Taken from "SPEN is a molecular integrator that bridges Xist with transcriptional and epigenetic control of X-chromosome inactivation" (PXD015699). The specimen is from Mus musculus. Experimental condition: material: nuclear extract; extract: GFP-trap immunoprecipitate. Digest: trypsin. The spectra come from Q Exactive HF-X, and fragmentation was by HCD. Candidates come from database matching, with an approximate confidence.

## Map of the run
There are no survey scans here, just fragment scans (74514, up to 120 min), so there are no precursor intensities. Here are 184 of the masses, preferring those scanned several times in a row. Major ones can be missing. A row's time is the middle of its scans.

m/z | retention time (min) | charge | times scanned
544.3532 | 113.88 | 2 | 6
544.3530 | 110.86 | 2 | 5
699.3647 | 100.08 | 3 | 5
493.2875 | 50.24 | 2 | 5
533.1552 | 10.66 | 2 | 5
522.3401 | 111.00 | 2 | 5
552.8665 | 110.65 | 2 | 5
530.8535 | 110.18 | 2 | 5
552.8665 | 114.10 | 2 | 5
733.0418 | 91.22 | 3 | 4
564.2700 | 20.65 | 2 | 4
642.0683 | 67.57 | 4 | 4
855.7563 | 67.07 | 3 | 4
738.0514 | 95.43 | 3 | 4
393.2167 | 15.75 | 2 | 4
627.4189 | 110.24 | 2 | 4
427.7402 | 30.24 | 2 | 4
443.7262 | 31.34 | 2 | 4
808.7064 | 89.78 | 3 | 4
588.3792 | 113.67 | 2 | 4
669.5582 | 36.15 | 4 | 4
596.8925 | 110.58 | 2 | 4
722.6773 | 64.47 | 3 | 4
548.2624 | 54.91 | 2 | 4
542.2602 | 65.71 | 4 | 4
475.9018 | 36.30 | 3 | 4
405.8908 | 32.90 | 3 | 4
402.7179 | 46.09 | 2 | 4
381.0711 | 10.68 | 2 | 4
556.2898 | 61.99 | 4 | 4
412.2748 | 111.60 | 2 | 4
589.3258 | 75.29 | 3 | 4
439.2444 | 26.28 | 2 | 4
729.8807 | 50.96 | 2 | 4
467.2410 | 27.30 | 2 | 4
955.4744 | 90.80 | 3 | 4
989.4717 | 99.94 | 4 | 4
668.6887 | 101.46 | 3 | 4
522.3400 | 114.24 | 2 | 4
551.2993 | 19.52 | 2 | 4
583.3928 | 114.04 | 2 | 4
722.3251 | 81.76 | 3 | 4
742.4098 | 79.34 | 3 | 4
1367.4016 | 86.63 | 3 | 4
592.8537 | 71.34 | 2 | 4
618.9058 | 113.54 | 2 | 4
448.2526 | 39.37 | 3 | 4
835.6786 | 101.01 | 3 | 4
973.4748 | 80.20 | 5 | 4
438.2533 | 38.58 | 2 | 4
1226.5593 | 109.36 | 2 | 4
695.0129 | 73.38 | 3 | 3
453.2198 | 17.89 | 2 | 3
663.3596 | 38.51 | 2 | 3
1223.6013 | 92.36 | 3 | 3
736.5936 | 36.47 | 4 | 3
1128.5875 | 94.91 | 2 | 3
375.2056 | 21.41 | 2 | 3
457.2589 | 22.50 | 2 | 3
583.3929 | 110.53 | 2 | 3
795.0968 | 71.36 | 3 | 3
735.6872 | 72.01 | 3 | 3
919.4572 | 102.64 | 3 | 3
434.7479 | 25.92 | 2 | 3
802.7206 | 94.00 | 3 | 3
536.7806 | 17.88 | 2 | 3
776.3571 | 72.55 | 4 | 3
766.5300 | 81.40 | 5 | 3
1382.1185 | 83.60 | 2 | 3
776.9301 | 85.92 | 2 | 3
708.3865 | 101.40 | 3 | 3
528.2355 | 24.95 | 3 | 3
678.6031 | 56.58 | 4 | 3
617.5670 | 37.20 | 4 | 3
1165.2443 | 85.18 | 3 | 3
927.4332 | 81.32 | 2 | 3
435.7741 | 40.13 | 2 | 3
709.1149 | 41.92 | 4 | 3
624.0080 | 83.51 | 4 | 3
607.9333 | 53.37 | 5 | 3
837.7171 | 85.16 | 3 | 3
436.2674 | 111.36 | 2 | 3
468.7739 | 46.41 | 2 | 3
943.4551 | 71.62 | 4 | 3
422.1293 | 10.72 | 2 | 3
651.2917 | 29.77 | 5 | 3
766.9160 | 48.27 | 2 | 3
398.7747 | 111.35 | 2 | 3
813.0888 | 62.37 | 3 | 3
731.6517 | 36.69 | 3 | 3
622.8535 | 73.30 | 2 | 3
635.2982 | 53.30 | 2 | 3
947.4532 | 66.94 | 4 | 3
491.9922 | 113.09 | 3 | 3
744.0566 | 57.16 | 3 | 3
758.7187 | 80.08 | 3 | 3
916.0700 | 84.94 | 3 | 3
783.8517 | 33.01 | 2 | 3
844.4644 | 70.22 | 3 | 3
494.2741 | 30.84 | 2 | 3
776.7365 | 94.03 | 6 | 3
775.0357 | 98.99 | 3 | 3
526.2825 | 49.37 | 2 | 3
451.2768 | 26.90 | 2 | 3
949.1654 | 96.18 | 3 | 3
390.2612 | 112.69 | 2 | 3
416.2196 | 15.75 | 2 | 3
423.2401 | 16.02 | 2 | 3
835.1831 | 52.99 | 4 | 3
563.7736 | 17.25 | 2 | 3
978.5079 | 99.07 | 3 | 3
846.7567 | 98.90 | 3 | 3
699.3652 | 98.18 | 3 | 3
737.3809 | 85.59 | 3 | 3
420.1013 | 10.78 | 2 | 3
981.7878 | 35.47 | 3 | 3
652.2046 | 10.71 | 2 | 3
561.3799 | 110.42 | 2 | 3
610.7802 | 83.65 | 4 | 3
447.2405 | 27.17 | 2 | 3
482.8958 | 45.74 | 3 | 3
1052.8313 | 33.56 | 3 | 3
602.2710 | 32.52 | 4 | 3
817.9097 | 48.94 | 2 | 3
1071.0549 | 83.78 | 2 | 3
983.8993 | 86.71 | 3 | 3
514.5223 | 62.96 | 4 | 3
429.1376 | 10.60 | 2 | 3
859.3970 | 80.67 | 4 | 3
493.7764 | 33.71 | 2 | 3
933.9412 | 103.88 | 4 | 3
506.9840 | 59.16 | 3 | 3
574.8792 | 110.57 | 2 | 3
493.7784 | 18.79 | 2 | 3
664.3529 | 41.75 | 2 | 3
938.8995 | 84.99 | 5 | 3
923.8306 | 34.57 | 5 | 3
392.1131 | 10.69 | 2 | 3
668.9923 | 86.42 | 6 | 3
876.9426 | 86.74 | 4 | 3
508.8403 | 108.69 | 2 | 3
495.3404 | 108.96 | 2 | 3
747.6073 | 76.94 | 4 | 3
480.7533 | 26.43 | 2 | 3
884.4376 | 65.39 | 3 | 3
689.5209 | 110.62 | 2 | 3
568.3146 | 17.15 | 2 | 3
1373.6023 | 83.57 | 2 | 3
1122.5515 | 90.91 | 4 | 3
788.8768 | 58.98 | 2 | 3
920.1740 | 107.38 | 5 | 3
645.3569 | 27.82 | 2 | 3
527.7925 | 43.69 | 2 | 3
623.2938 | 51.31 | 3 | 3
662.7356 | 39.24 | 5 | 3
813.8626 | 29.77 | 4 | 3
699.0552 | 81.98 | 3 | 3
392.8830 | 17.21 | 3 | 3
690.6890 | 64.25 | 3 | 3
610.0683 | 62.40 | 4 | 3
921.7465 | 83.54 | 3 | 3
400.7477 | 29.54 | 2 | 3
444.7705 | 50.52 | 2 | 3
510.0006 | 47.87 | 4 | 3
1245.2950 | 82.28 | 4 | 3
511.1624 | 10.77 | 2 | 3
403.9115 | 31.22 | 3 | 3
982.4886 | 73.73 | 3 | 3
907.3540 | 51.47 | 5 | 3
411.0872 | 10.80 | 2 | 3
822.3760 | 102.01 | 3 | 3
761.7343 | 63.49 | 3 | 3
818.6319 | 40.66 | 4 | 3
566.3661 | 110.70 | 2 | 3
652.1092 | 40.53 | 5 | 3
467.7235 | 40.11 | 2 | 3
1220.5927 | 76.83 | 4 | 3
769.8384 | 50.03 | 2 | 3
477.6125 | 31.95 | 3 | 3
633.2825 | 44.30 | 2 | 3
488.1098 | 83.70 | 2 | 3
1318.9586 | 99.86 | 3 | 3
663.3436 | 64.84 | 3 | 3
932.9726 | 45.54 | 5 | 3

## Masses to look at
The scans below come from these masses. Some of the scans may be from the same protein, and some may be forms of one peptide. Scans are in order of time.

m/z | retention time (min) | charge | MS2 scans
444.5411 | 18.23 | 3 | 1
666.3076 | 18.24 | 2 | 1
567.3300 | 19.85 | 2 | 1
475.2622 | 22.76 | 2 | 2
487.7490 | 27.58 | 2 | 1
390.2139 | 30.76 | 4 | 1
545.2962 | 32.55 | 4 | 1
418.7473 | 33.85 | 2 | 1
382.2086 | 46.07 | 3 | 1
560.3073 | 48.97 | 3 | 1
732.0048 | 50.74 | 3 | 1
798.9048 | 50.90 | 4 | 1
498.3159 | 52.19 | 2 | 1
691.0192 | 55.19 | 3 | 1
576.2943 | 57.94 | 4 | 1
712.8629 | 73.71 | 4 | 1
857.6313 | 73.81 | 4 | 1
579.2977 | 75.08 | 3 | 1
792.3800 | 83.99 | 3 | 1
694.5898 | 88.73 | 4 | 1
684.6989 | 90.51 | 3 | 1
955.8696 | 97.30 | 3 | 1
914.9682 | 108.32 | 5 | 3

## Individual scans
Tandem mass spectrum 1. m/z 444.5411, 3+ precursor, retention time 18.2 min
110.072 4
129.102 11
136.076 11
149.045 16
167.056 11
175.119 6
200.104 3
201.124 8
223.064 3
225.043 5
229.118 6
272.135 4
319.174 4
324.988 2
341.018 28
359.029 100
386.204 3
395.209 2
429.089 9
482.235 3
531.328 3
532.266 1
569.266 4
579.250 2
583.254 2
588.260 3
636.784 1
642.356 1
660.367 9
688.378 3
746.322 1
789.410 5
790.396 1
Peptide call: RDRDGYSYGSR (90%)
Matched peaks: immonium Y 136.076; y1 175.119; b2 272.135; y3 319.174; y5 569.266; y4 482.235; y10(2+) 588.260; b5-NH3 583.254; b10(2+) 579.250; b6-NH3 746.322

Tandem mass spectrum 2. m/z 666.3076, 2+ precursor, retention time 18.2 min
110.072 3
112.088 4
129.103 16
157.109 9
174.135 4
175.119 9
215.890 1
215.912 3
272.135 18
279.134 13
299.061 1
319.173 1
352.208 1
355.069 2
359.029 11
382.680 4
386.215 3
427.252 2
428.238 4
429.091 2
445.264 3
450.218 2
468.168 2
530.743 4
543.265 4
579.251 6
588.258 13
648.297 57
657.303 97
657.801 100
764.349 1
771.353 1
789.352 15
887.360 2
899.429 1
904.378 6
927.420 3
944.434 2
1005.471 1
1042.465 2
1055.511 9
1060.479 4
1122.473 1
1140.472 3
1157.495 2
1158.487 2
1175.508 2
The same neutral mass as scan 1, in a different charge state and at about the same time. Shared peaks include scan 1's b2, b10(2+), y1, y3 and y10(2+).
Peptide call: RDRDGYSYGSR (99%)
Matched peaks: precursor-NH3(2+) 657.801; precursor-H2O(2+) 657.303; b2 272.135; y7 789.352; y10(2+) 588.258; y1 175.119; y1-H2O 157.109; b10(2+) 579.251; y8 904.378; b3 428.238; y9(2+) 530.743; immonium R-NH3 112.088; b4 543.265; y9 1060.479; b10-NH3 1140.472; y10-NH3 1158.487; y9-H2O 1042.465; y10 1175.508; b10 1157.495; y8-NH3 887.360; y3 319.173

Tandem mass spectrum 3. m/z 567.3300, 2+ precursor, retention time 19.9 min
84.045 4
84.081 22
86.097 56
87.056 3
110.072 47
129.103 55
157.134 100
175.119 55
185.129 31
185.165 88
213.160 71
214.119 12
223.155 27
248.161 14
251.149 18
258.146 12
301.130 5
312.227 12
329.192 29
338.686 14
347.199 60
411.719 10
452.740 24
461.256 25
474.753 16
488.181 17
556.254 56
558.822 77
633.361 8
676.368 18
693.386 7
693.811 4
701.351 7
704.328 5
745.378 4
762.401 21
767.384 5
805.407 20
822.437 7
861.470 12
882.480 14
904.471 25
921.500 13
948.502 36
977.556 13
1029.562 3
Peptide call: VIVEHARGPR (99%)
Matched peaks: a2 185.165; precursor-NH3(2+) 558.822; b2 213.160; y6(2+) 347.199; immonium L/I 86.097; y1 175.119; immonium H 110.072; y3 329.192; y8-NH3 904.471; y8(2+) 461.256; y8-NH3(2+) 452.740; y7-NH3 805.407; y6-NH3 676.368; y6-NH3(2+) 338.686; y8 921.500; b3 312.227; y7(2+) 411.719; y7 822.437; y6 693.386; immonium E-H2O 84.045

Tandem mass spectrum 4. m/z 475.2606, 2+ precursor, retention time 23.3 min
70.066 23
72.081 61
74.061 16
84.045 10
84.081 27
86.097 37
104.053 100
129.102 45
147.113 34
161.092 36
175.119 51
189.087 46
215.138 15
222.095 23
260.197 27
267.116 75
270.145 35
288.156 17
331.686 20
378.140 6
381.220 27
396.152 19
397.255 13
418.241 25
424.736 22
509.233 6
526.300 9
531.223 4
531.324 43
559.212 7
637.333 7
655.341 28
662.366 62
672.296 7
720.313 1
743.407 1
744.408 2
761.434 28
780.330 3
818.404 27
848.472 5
Peptide call: TSVMLKDR (99%)
Matched peaks: immonium M 104.053; y5 662.366; immonium V 72.081; y1 175.119; b2 189.087; y4 531.324; immonium L/I 86.097; a2 161.092; b3-H2O 270.145; y6 761.434; y6(2+) 381.220; immonium K-NH3 84.081; y3 418.241; y7(2+) 424.736; y5(2+) 331.686; b3 288.156; a1 74.061; y7 848.472; y6-NH3 744.408
Another precursor seems to contribute: MYEEHLK, 2+, precursor 475.23. Ions: y1 147.113; y2 260.197; y3 397.255; y4 526.300; y5 655.341; y6 818.404

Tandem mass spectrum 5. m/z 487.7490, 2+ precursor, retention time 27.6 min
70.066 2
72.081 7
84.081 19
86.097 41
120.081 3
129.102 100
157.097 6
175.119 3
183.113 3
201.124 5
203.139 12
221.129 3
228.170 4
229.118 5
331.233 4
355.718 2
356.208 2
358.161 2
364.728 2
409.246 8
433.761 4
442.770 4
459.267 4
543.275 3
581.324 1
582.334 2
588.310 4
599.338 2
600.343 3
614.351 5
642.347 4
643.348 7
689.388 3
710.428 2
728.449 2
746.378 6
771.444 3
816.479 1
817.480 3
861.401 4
Peptide call: LDGTEINGR (99%)
Matched peaks: immonium L/I 86.097; y7 746.378; a2 201.124; b2 229.118; y8 861.401; y4 459.267; y5 588.310; y1 175.119
Another precursor seems to contribute: GVKEEVKLA, 2+, precursor 486.79. Ions: b2 157.097; y2 203.139; y3 331.233; b5 543.275; b6 642.347; y7 816.479

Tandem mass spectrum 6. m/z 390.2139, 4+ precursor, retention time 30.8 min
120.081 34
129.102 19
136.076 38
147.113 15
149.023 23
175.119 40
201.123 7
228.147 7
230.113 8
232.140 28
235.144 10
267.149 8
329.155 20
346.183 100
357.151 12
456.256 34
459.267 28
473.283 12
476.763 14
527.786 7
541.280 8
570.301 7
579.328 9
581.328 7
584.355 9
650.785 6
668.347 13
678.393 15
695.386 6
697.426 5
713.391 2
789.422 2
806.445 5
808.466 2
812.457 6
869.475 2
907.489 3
Compared with scan 5, the neutral mass is about 583.34 Da heavier. Shared peaks include scan 5's y1 and y4. Shifted by that mass: that scan's b2 to 812.457 (b7 here).
Peptide call: RALDKLDGTEINGR (99%)
Matched peaks: y3 346.183; y1 175.119; b4 456.256; y2 232.140; y4 459.267; y3-NH3 329.155; b9-H2O(2+) 476.763; b5 584.355; b10-H2O(2+) 541.280; b2 228.147; y5-H2O 570.301; b7 812.457; b6 697.426; b8 869.475

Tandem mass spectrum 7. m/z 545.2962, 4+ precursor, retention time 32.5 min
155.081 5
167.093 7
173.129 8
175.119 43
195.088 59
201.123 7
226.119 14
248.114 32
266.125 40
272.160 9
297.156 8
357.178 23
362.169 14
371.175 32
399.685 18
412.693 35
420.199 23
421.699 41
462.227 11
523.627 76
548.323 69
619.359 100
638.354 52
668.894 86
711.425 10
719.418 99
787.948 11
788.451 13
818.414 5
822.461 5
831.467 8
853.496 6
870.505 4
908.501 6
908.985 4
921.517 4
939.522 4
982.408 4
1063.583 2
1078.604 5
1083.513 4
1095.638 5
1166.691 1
Peptide call: HGAPGPSHTVAAPQAAAAAALRR (99%)
Matched peaks: y13(2+) 619.359; y15(2+) 719.418; y14(2+) 668.894; y11(2+) 548.323; b2 195.088; y20(3+) 638.354; y1 175.119; b9(2+) 421.699; b3 266.125; b9-H2O(2+) 412.693; b8(2+) 371.175; b3-H2O 248.114; b5 420.199; internal PQ 226.119; b8-H2O(2+) 362.169; y16(2+) M+1 788.451; y16(2+) 787.948; b10-H2O(2+) 462.227; y7-NH3 711.425; internal TVA 272.160; internal TV-CO 173.129; internal APQ 297.156; y17(2+) 831.467; a2 167.093; internal TV 201.123; y9-NH3 853.496; y19(2+) 908.501; internal PG 155.081; y17-H2O(2+) 822.461; y11 1095.638; y11-NH3 1078.604

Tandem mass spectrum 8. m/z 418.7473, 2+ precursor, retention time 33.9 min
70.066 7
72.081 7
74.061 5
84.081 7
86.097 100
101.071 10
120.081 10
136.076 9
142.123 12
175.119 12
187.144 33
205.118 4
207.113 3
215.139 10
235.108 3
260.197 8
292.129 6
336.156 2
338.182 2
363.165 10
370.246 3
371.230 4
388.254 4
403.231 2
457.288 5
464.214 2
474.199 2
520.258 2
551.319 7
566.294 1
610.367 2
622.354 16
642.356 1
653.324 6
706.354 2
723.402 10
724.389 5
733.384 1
Peptide call: LTAYQLK (99%)
Matched peaks: immonium L/I 86.097; a2 187.144; y5 622.354; internal AYQ 363.165; immonium Q 101.071; y6 723.402; b2 215.139; immonium Y 136.076; y2 260.197; immonium K-NH3 84.081; y4 551.319; internal YQ 292.129; immonium T 74.061; y3-NH3 371.230; y3 388.254; internal AY 235.108; internal AY-CO 207.113; y3-H2O 370.246; internal TAYQ 464.214; internal TAY 336.156

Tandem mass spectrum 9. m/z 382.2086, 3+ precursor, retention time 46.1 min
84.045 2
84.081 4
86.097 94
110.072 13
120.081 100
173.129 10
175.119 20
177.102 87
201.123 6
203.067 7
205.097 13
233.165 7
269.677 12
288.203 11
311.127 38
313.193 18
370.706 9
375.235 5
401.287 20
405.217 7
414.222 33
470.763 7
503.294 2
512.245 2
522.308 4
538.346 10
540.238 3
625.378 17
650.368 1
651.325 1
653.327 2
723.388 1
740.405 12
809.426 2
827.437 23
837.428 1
Peptide call: GFISDSHLLR (99%)
Matched peaks: immonium F 120.081; immonium L/I 86.097; a2 177.102; y7(2+) 414.222; y7 827.437; y1 175.119; y3 401.287; y5(2+) 313.193; y5 625.378; immonium H 110.072; b2 205.097; y6 740.405; y4(2+) 269.677; y2 288.203; internal IS-CO 173.129; y4 538.346; y6(2+) 370.706; internal SD 203.067; b4 405.217; y8(2+) 470.763; internal IS 201.123; y7-H2O 809.426

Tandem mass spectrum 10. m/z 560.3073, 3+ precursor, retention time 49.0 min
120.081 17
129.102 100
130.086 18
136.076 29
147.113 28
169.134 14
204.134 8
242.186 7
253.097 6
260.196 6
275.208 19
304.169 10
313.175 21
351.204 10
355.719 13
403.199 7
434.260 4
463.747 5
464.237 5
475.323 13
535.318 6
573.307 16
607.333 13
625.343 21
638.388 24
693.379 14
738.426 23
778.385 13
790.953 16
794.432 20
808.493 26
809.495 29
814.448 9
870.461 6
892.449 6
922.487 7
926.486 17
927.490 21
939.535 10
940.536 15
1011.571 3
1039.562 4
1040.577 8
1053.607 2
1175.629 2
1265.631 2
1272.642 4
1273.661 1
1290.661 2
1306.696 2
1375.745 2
Peptide call: KEMALLAGATSATSSIK (99%)
Matched peaks: y1-H2O 129.102; y1 147.113; y8 794.432; y1-NH3 130.086; b5 573.307; y7 693.379; b8 814.448; y10 922.487; y2-H2O 242.186; y5 535.318; y2 260.196; y4 434.260

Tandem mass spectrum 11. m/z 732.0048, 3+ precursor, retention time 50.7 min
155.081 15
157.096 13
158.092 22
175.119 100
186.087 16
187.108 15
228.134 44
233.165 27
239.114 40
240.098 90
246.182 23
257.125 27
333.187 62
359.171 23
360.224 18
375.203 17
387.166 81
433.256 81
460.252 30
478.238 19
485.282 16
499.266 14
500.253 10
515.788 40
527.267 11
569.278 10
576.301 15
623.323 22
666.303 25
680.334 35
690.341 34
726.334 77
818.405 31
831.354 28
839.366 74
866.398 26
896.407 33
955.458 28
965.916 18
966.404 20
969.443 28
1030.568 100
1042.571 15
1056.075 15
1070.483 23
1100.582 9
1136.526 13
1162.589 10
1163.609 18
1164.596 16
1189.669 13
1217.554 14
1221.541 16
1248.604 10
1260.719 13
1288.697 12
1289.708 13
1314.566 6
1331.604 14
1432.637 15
Peptide call: QQFLNMTNFDHQNSENVK (99%)
Matched peaks: b2-NH3 240.098; b3-NH3 387.166; precursor-NH3(3+) 726.334; y14(2+) 839.366; internal LN 228.134; b2-H2O 239.114; y6 690.341; y7 818.405; y8 955.458; y16(2+) 969.443; b2 257.125; y11(2+) 666.303; y9 1070.483; y2 246.182; b16-NH3(2+) 966.404; y8(2+) 478.238; y3 360.224; b16-H2O(2+) 965.916; internal FLN 375.203; b10-H2O 1221.541; y12 1432.637; y5 576.301; y10 1217.554; y11 1331.604; b4-H2O 499.266; b4-NH3 500.253; y11-NH3 1314.566
Another precursor seems to contribute: YLRPPNTSLFVR, 2+, precursor 731.91. Ions: y1 175.119; b3 433.256; y9 1030.568; b9 1042.571; b11 1288.697

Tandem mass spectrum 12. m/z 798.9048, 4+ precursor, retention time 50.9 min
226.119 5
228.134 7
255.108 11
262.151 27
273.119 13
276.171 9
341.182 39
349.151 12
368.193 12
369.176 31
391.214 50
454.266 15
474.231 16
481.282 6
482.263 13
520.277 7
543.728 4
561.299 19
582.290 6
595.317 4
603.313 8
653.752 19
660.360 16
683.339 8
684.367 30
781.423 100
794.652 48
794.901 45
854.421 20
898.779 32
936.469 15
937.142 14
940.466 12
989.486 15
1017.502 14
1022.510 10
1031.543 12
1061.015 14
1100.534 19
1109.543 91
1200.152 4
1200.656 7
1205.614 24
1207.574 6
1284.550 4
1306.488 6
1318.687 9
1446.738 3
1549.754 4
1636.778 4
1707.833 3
Peptide call: QGSLINSFKPSGPTAASCQLSSGDKAVGQGTAK (99%)
Matched peaks: y24(2+) 1109.543; precursor-NH3(4+) 794.652; precursor-NH3(4+) M+1 794.901; internal PTAA 341.182; y28(3+) 898.779; b4-NH3 369.176; y13 1205.614; y18(2+) 854.421; y24-H2O(2+) 1100.534; y6 561.299; y7 660.360; y29(3+) 936.469; y23(2+) 1061.015; y22(2+) 1017.502; b5-NH3 482.263; b3 273.119; y11 1031.543; y20(2+) 940.466; internal NSF 349.151; b4-H2O 368.193; b3-H2O 255.108; y14 1318.687; internal FK 276.171; y13(2+) 603.313; b7-NH3 683.339; internal IN 228.134; b5-H2O 481.282; b6-H2O 595.317; y17 1636.778; y16 1549.754; y15 1446.738; y18 1707.833

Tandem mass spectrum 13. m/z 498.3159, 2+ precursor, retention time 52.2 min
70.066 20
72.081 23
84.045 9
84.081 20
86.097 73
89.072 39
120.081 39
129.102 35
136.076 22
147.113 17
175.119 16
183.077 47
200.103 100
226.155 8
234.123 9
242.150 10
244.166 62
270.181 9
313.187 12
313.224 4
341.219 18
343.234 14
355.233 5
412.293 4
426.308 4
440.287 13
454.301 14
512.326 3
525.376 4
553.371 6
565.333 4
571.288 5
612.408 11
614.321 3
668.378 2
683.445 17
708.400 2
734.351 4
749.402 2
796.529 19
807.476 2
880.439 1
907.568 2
Peptide call: AQLAGLVVPK (99%)
Matched peaks: b2 200.103; immonium L/I 86.097; y2 244.166; b2-NH3 183.077; y1-H2O 129.102; immonium V 72.081; immonium P 70.066; immonium K-NH3 84.081; y8 796.529; internal AGLV 341.219; y7 683.445; y1 147.113; y3 343.234; b3 313.187; y6 612.408; internal QL 242.150; internal GLV 270.181; immonium Q-NH3 84.045; y2-H2O 226.155; internal LAGL 355.233; y9-NH3 907.568

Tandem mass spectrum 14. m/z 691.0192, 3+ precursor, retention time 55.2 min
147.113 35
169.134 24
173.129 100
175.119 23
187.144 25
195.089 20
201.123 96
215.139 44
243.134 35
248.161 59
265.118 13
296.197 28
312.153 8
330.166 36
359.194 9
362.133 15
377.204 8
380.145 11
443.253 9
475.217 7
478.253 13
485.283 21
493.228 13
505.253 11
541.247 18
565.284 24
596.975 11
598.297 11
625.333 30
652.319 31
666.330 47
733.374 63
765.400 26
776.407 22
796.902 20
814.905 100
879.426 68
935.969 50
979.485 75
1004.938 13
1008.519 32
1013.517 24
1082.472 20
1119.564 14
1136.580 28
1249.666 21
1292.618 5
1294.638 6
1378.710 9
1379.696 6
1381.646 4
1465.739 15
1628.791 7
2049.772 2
Peptide call: ISLEYSELQDKVTSTETK (99%)
Matched peaks: a2 173.129; y14(2+) 814.905; b2 201.123; y17(2+) 979.485; y15(2+) 879.426; y13(2+) 733.374; y2 248.161; y16(2+) 935.969; y6 666.330; internal LE-CO 215.139; internal SLE 330.166; internal LE 243.134; y1 147.113; y9 1008.519; y11(2+) 625.333; b3-H2O 296.197; y10 1136.580; y7 765.400; y5 565.284; y11 1249.666; internal EYS-H2O 362.133; y13 1465.739; y10-NH3 1119.564; y4 478.253; internal SLEY 493.228; internal EYS 380.145; y3-H2O 359.194; y12 1378.710; b4 443.253; y3 377.204; y14 1628.791

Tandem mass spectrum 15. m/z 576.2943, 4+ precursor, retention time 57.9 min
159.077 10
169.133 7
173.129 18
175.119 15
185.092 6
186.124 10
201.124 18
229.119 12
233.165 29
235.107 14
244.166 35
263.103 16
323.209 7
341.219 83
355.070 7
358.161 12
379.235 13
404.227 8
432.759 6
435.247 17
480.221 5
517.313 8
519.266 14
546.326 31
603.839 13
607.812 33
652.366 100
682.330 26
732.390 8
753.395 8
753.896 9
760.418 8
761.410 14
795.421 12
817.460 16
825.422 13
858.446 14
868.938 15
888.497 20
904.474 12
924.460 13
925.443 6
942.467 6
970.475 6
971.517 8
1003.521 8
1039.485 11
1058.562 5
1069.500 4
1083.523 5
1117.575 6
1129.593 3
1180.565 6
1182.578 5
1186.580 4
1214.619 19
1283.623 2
Peptide call: LFSAFSGSSDPDNLIVHSRPR (98%)
Matched peaks: y5 652.366; internal NLI 341.219; y9(2+) 546.326; a2 233.165; y11(3+) 435.247; y1 175.119; y16(2+) 868.938; y15(2+) 825.422; y10(2+) 603.839; y13(2+) M+1 753.896; y13(2+) 753.395; y7(2+) 432.759; y17(2+) 942.467

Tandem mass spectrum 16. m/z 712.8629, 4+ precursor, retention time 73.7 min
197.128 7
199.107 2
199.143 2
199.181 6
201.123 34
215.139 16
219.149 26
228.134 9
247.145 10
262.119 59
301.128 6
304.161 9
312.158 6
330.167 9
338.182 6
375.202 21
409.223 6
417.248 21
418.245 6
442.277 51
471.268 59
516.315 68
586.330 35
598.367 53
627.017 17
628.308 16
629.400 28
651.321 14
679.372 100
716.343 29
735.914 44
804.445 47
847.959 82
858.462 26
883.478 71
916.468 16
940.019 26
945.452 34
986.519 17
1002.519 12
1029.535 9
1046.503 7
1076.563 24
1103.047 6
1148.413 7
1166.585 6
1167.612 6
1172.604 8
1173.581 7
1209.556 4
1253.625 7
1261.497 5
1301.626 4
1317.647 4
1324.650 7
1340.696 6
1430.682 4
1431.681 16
Peptide call: TVTFKDVAVDLTQEEWQQMKPAQR (90%)
Matched peaks: y4 471.268; b2 201.123; y7 858.462; b10 1076.563; y8 986.519; y23(3+) 916.468; y10(2+) 651.321; internal DLT 330.167; y9 1172.604; y22(2+) 1324.650; internal DLT-H2O 312.158; y11 1430.682

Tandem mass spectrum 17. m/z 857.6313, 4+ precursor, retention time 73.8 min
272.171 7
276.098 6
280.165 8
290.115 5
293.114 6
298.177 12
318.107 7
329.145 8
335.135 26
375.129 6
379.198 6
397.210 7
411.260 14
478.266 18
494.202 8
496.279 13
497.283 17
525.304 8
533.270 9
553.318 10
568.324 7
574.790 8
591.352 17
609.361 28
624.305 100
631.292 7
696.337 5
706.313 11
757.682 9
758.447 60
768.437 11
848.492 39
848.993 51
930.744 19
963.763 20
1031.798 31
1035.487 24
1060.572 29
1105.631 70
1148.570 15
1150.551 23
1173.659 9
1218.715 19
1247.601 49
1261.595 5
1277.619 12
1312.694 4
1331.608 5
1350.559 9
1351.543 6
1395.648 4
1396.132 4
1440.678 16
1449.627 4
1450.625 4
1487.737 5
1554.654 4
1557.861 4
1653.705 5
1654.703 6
Peptide call: NGYGFVEFEDSRDADDAVYELNSKELCGER (90%)
Matched peaks: y27(3+) 1031.798; b3 335.135; y9 1035.487; y25(3+) 963.763; y24(3+) 930.744; y12 1440.678; y10 1148.570; y11 1277.619; y6 706.313; y10(2+) 574.790; b3-NH3 318.107; b4-NH3 375.129

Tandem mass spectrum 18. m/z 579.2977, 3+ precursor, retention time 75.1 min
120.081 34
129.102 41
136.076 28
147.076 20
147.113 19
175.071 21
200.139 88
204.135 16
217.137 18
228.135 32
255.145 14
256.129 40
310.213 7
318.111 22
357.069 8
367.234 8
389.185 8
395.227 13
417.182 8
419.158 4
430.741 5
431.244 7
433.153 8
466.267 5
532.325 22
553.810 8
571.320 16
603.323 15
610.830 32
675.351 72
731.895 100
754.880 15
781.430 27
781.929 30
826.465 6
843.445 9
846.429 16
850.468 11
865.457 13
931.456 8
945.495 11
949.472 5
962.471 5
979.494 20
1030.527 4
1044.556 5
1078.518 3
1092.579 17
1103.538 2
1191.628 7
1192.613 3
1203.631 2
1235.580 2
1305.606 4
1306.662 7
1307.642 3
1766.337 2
Peptide call: NIAMDVLNYVGRADGK (99%)
Matched peaks: a2 200.139; y1-H2O 129.102; b2 228.135; immonium Y 136.076; internal AMD 318.111; y9 979.494; y1 147.113; y10 1092.579; y2 204.135; y6 603.323; y14(2+) 754.880; y8 865.457; internal AMDV 417.182; y9-NH3 962.471

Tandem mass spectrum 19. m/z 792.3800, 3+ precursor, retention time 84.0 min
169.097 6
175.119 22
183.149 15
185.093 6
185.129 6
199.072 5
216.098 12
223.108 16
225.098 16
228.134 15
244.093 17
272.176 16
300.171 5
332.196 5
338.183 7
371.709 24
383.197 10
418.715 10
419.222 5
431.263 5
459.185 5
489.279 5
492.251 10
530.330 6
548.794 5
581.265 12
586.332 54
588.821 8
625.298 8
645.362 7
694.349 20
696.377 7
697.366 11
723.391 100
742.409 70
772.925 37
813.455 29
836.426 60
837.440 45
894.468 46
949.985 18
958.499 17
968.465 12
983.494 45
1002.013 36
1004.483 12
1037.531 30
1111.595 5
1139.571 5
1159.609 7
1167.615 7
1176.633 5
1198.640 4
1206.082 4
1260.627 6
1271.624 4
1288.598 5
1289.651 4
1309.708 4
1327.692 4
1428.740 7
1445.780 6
Peptide call: no reliable match
Some peaks fit a peptide that may have been co-isolated: SHIENIAAFLASQNEVPATPLEELTYRR, 4+, precursor 793.16. Ions: y1 175.119; b2 225.098; b3 338.183; b5 581.265; b6 694.349; b8 836.426; b9 983.494; b11 1167.615; y9 1176.633; y12 1445.780

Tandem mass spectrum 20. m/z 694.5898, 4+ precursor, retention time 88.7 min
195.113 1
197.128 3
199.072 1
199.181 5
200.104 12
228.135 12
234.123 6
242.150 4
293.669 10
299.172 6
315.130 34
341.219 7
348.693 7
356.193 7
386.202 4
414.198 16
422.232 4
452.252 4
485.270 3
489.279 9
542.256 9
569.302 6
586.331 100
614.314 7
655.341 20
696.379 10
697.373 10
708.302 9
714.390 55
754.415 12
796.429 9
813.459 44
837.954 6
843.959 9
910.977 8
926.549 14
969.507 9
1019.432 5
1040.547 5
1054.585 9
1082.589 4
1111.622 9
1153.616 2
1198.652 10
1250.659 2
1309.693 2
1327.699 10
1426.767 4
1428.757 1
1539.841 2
Peptide call: unidentified

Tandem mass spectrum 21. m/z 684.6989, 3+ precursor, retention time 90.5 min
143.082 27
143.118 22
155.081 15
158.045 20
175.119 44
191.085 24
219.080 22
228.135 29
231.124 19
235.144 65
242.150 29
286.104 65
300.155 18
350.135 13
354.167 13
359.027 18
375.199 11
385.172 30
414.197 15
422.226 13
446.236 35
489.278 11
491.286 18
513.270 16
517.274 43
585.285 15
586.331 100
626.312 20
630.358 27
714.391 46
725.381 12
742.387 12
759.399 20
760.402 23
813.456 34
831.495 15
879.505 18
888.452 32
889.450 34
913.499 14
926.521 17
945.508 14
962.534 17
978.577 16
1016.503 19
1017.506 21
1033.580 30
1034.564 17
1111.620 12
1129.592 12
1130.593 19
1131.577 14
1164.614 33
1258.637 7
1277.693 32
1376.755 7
Peptide call: VYDALNVLMAMNIISKEK (90%)
Matched peaks: a2 235.144; y10 1164.614; y11 1277.693; y9 1033.580; y11-H2O(2+) 630.358; y4 491.286; y8 962.534; y7 831.495; y8-NH3 945.508; y12 1376.755

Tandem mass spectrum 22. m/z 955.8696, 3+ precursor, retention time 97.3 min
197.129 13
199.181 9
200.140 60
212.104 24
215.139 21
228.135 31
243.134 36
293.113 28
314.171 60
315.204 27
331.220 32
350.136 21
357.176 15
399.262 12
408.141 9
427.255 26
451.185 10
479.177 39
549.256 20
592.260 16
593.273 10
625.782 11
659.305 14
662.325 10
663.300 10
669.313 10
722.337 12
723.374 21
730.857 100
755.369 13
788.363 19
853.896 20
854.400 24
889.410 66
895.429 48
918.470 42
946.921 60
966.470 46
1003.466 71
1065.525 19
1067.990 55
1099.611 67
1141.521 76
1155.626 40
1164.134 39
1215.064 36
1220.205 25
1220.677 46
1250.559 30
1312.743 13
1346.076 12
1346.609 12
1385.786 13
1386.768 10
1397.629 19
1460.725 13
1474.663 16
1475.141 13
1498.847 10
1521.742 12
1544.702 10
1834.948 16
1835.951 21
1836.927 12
Peptide call: LEALLQGGEVEEVILQAEKELSLARK (60%)
Matched peaks: y20(2+) 1099.611; b3 314.171; b2 243.134; b4 427.255; a2 215.139; a4 399.262

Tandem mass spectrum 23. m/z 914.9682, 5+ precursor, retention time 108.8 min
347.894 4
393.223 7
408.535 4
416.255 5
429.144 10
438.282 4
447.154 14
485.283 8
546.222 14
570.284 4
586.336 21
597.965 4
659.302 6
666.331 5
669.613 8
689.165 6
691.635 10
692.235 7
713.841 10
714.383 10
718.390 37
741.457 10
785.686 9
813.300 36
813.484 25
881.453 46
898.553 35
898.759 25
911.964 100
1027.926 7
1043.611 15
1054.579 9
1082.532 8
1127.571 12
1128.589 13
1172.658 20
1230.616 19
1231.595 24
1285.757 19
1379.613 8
Peptide call: unknown

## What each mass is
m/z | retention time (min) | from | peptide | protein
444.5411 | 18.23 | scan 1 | RDRDGYSYGSR | Srsf6
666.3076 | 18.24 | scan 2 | RDRDGYSYGSR | Srsf6
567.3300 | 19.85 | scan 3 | VIVEHARGPR | Srsf6 (or a close relative)
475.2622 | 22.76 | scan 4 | TSVMLKDR | Terf1
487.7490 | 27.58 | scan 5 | LDGTEINGR | Srsf6
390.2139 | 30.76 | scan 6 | RALDKLDGTEINGR | Srsf6
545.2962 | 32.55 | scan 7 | HGAPGPSHTVAAPQAAAAAALRR | Nup214
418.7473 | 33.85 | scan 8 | LTAYQLK | Terf1
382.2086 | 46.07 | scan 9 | GFISDSHLLR | Znf568
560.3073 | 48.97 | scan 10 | KEMALLAGATSATSSIK | Rnf40
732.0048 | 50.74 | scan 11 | QQFLNMTNFDHQNSENVK | Ssx2ip
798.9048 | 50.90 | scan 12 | QGSLINSFKPSGPTAASCQLSSGDKAVGQGTAK | Nup214
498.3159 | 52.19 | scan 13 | AQLAGLVVPK | Yju2
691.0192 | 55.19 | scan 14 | ISLEYSELQDKVTSTETK | Rnf40
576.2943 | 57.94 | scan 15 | LFSAFSGSSDPDNLIVHSRPR | Ssx2ip
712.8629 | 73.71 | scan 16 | TVTFKDVAVDLTQEEWQQMKPAQR | Znf568
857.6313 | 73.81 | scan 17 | NGYGFVEFEDSRDADDAVYELNSKELCGER | Srsf6
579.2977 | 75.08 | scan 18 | NIAMDVLNYVGRADGK | Ssx2ip
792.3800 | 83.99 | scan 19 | no label | -
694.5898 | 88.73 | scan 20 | no label | -
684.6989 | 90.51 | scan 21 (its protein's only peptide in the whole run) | VYDALNVLMAMNIISKEK | Tfdp1 (rests on one peptide)
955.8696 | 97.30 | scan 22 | LEALLQGGEVEEVILQAEKELSLARK (uncertain) | Ndufa5, if the peptide is right
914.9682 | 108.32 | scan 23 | no label | -

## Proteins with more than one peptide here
- Scans 1, 2, 3, 5, 6 and 17: 5 peptides of Serine/arginine-rich splicing factor 6 (Srsf6, Q3TWW8). These scans cover residues 35-85 and 161-174 of its 339 residues. 1 of the peptides could also come from a close relative.
- Scans 4 and 8: 2 peptides of Telomeric repeat-binding factor 1 (Terf1, P70371). These scans cover residues 102-108 and 403-410 of its 421 residues.
- Scans 7 and 12: 2 peptides of Nuclear pore complex protein Nup214 (Nup214, Q80U93). These scans cover residues 1083-1105 and 1171-1203 of its 2085 residues.
- Scans 9 and 16: 2 peptides of Zinc finger protein 568 (Znf568, E9PYI1). These scans cover residues 33-56 and 511-520 of its 671 residues.
- Scans 10 and 14: 2 peptides of E3 ubiquitin-protein ligase BRE1B (Rnf40, Q3U319). These scans cover residues 254-271 and 562-578 of its 1001 residues.
- Scans 11, 15 and 18: 3 peptides of Afadin- and alpha-actinin-binding protein (Ssx2ip, Q8VC66). These scans cover residues 223-238 and 478-516 of its 615 residues.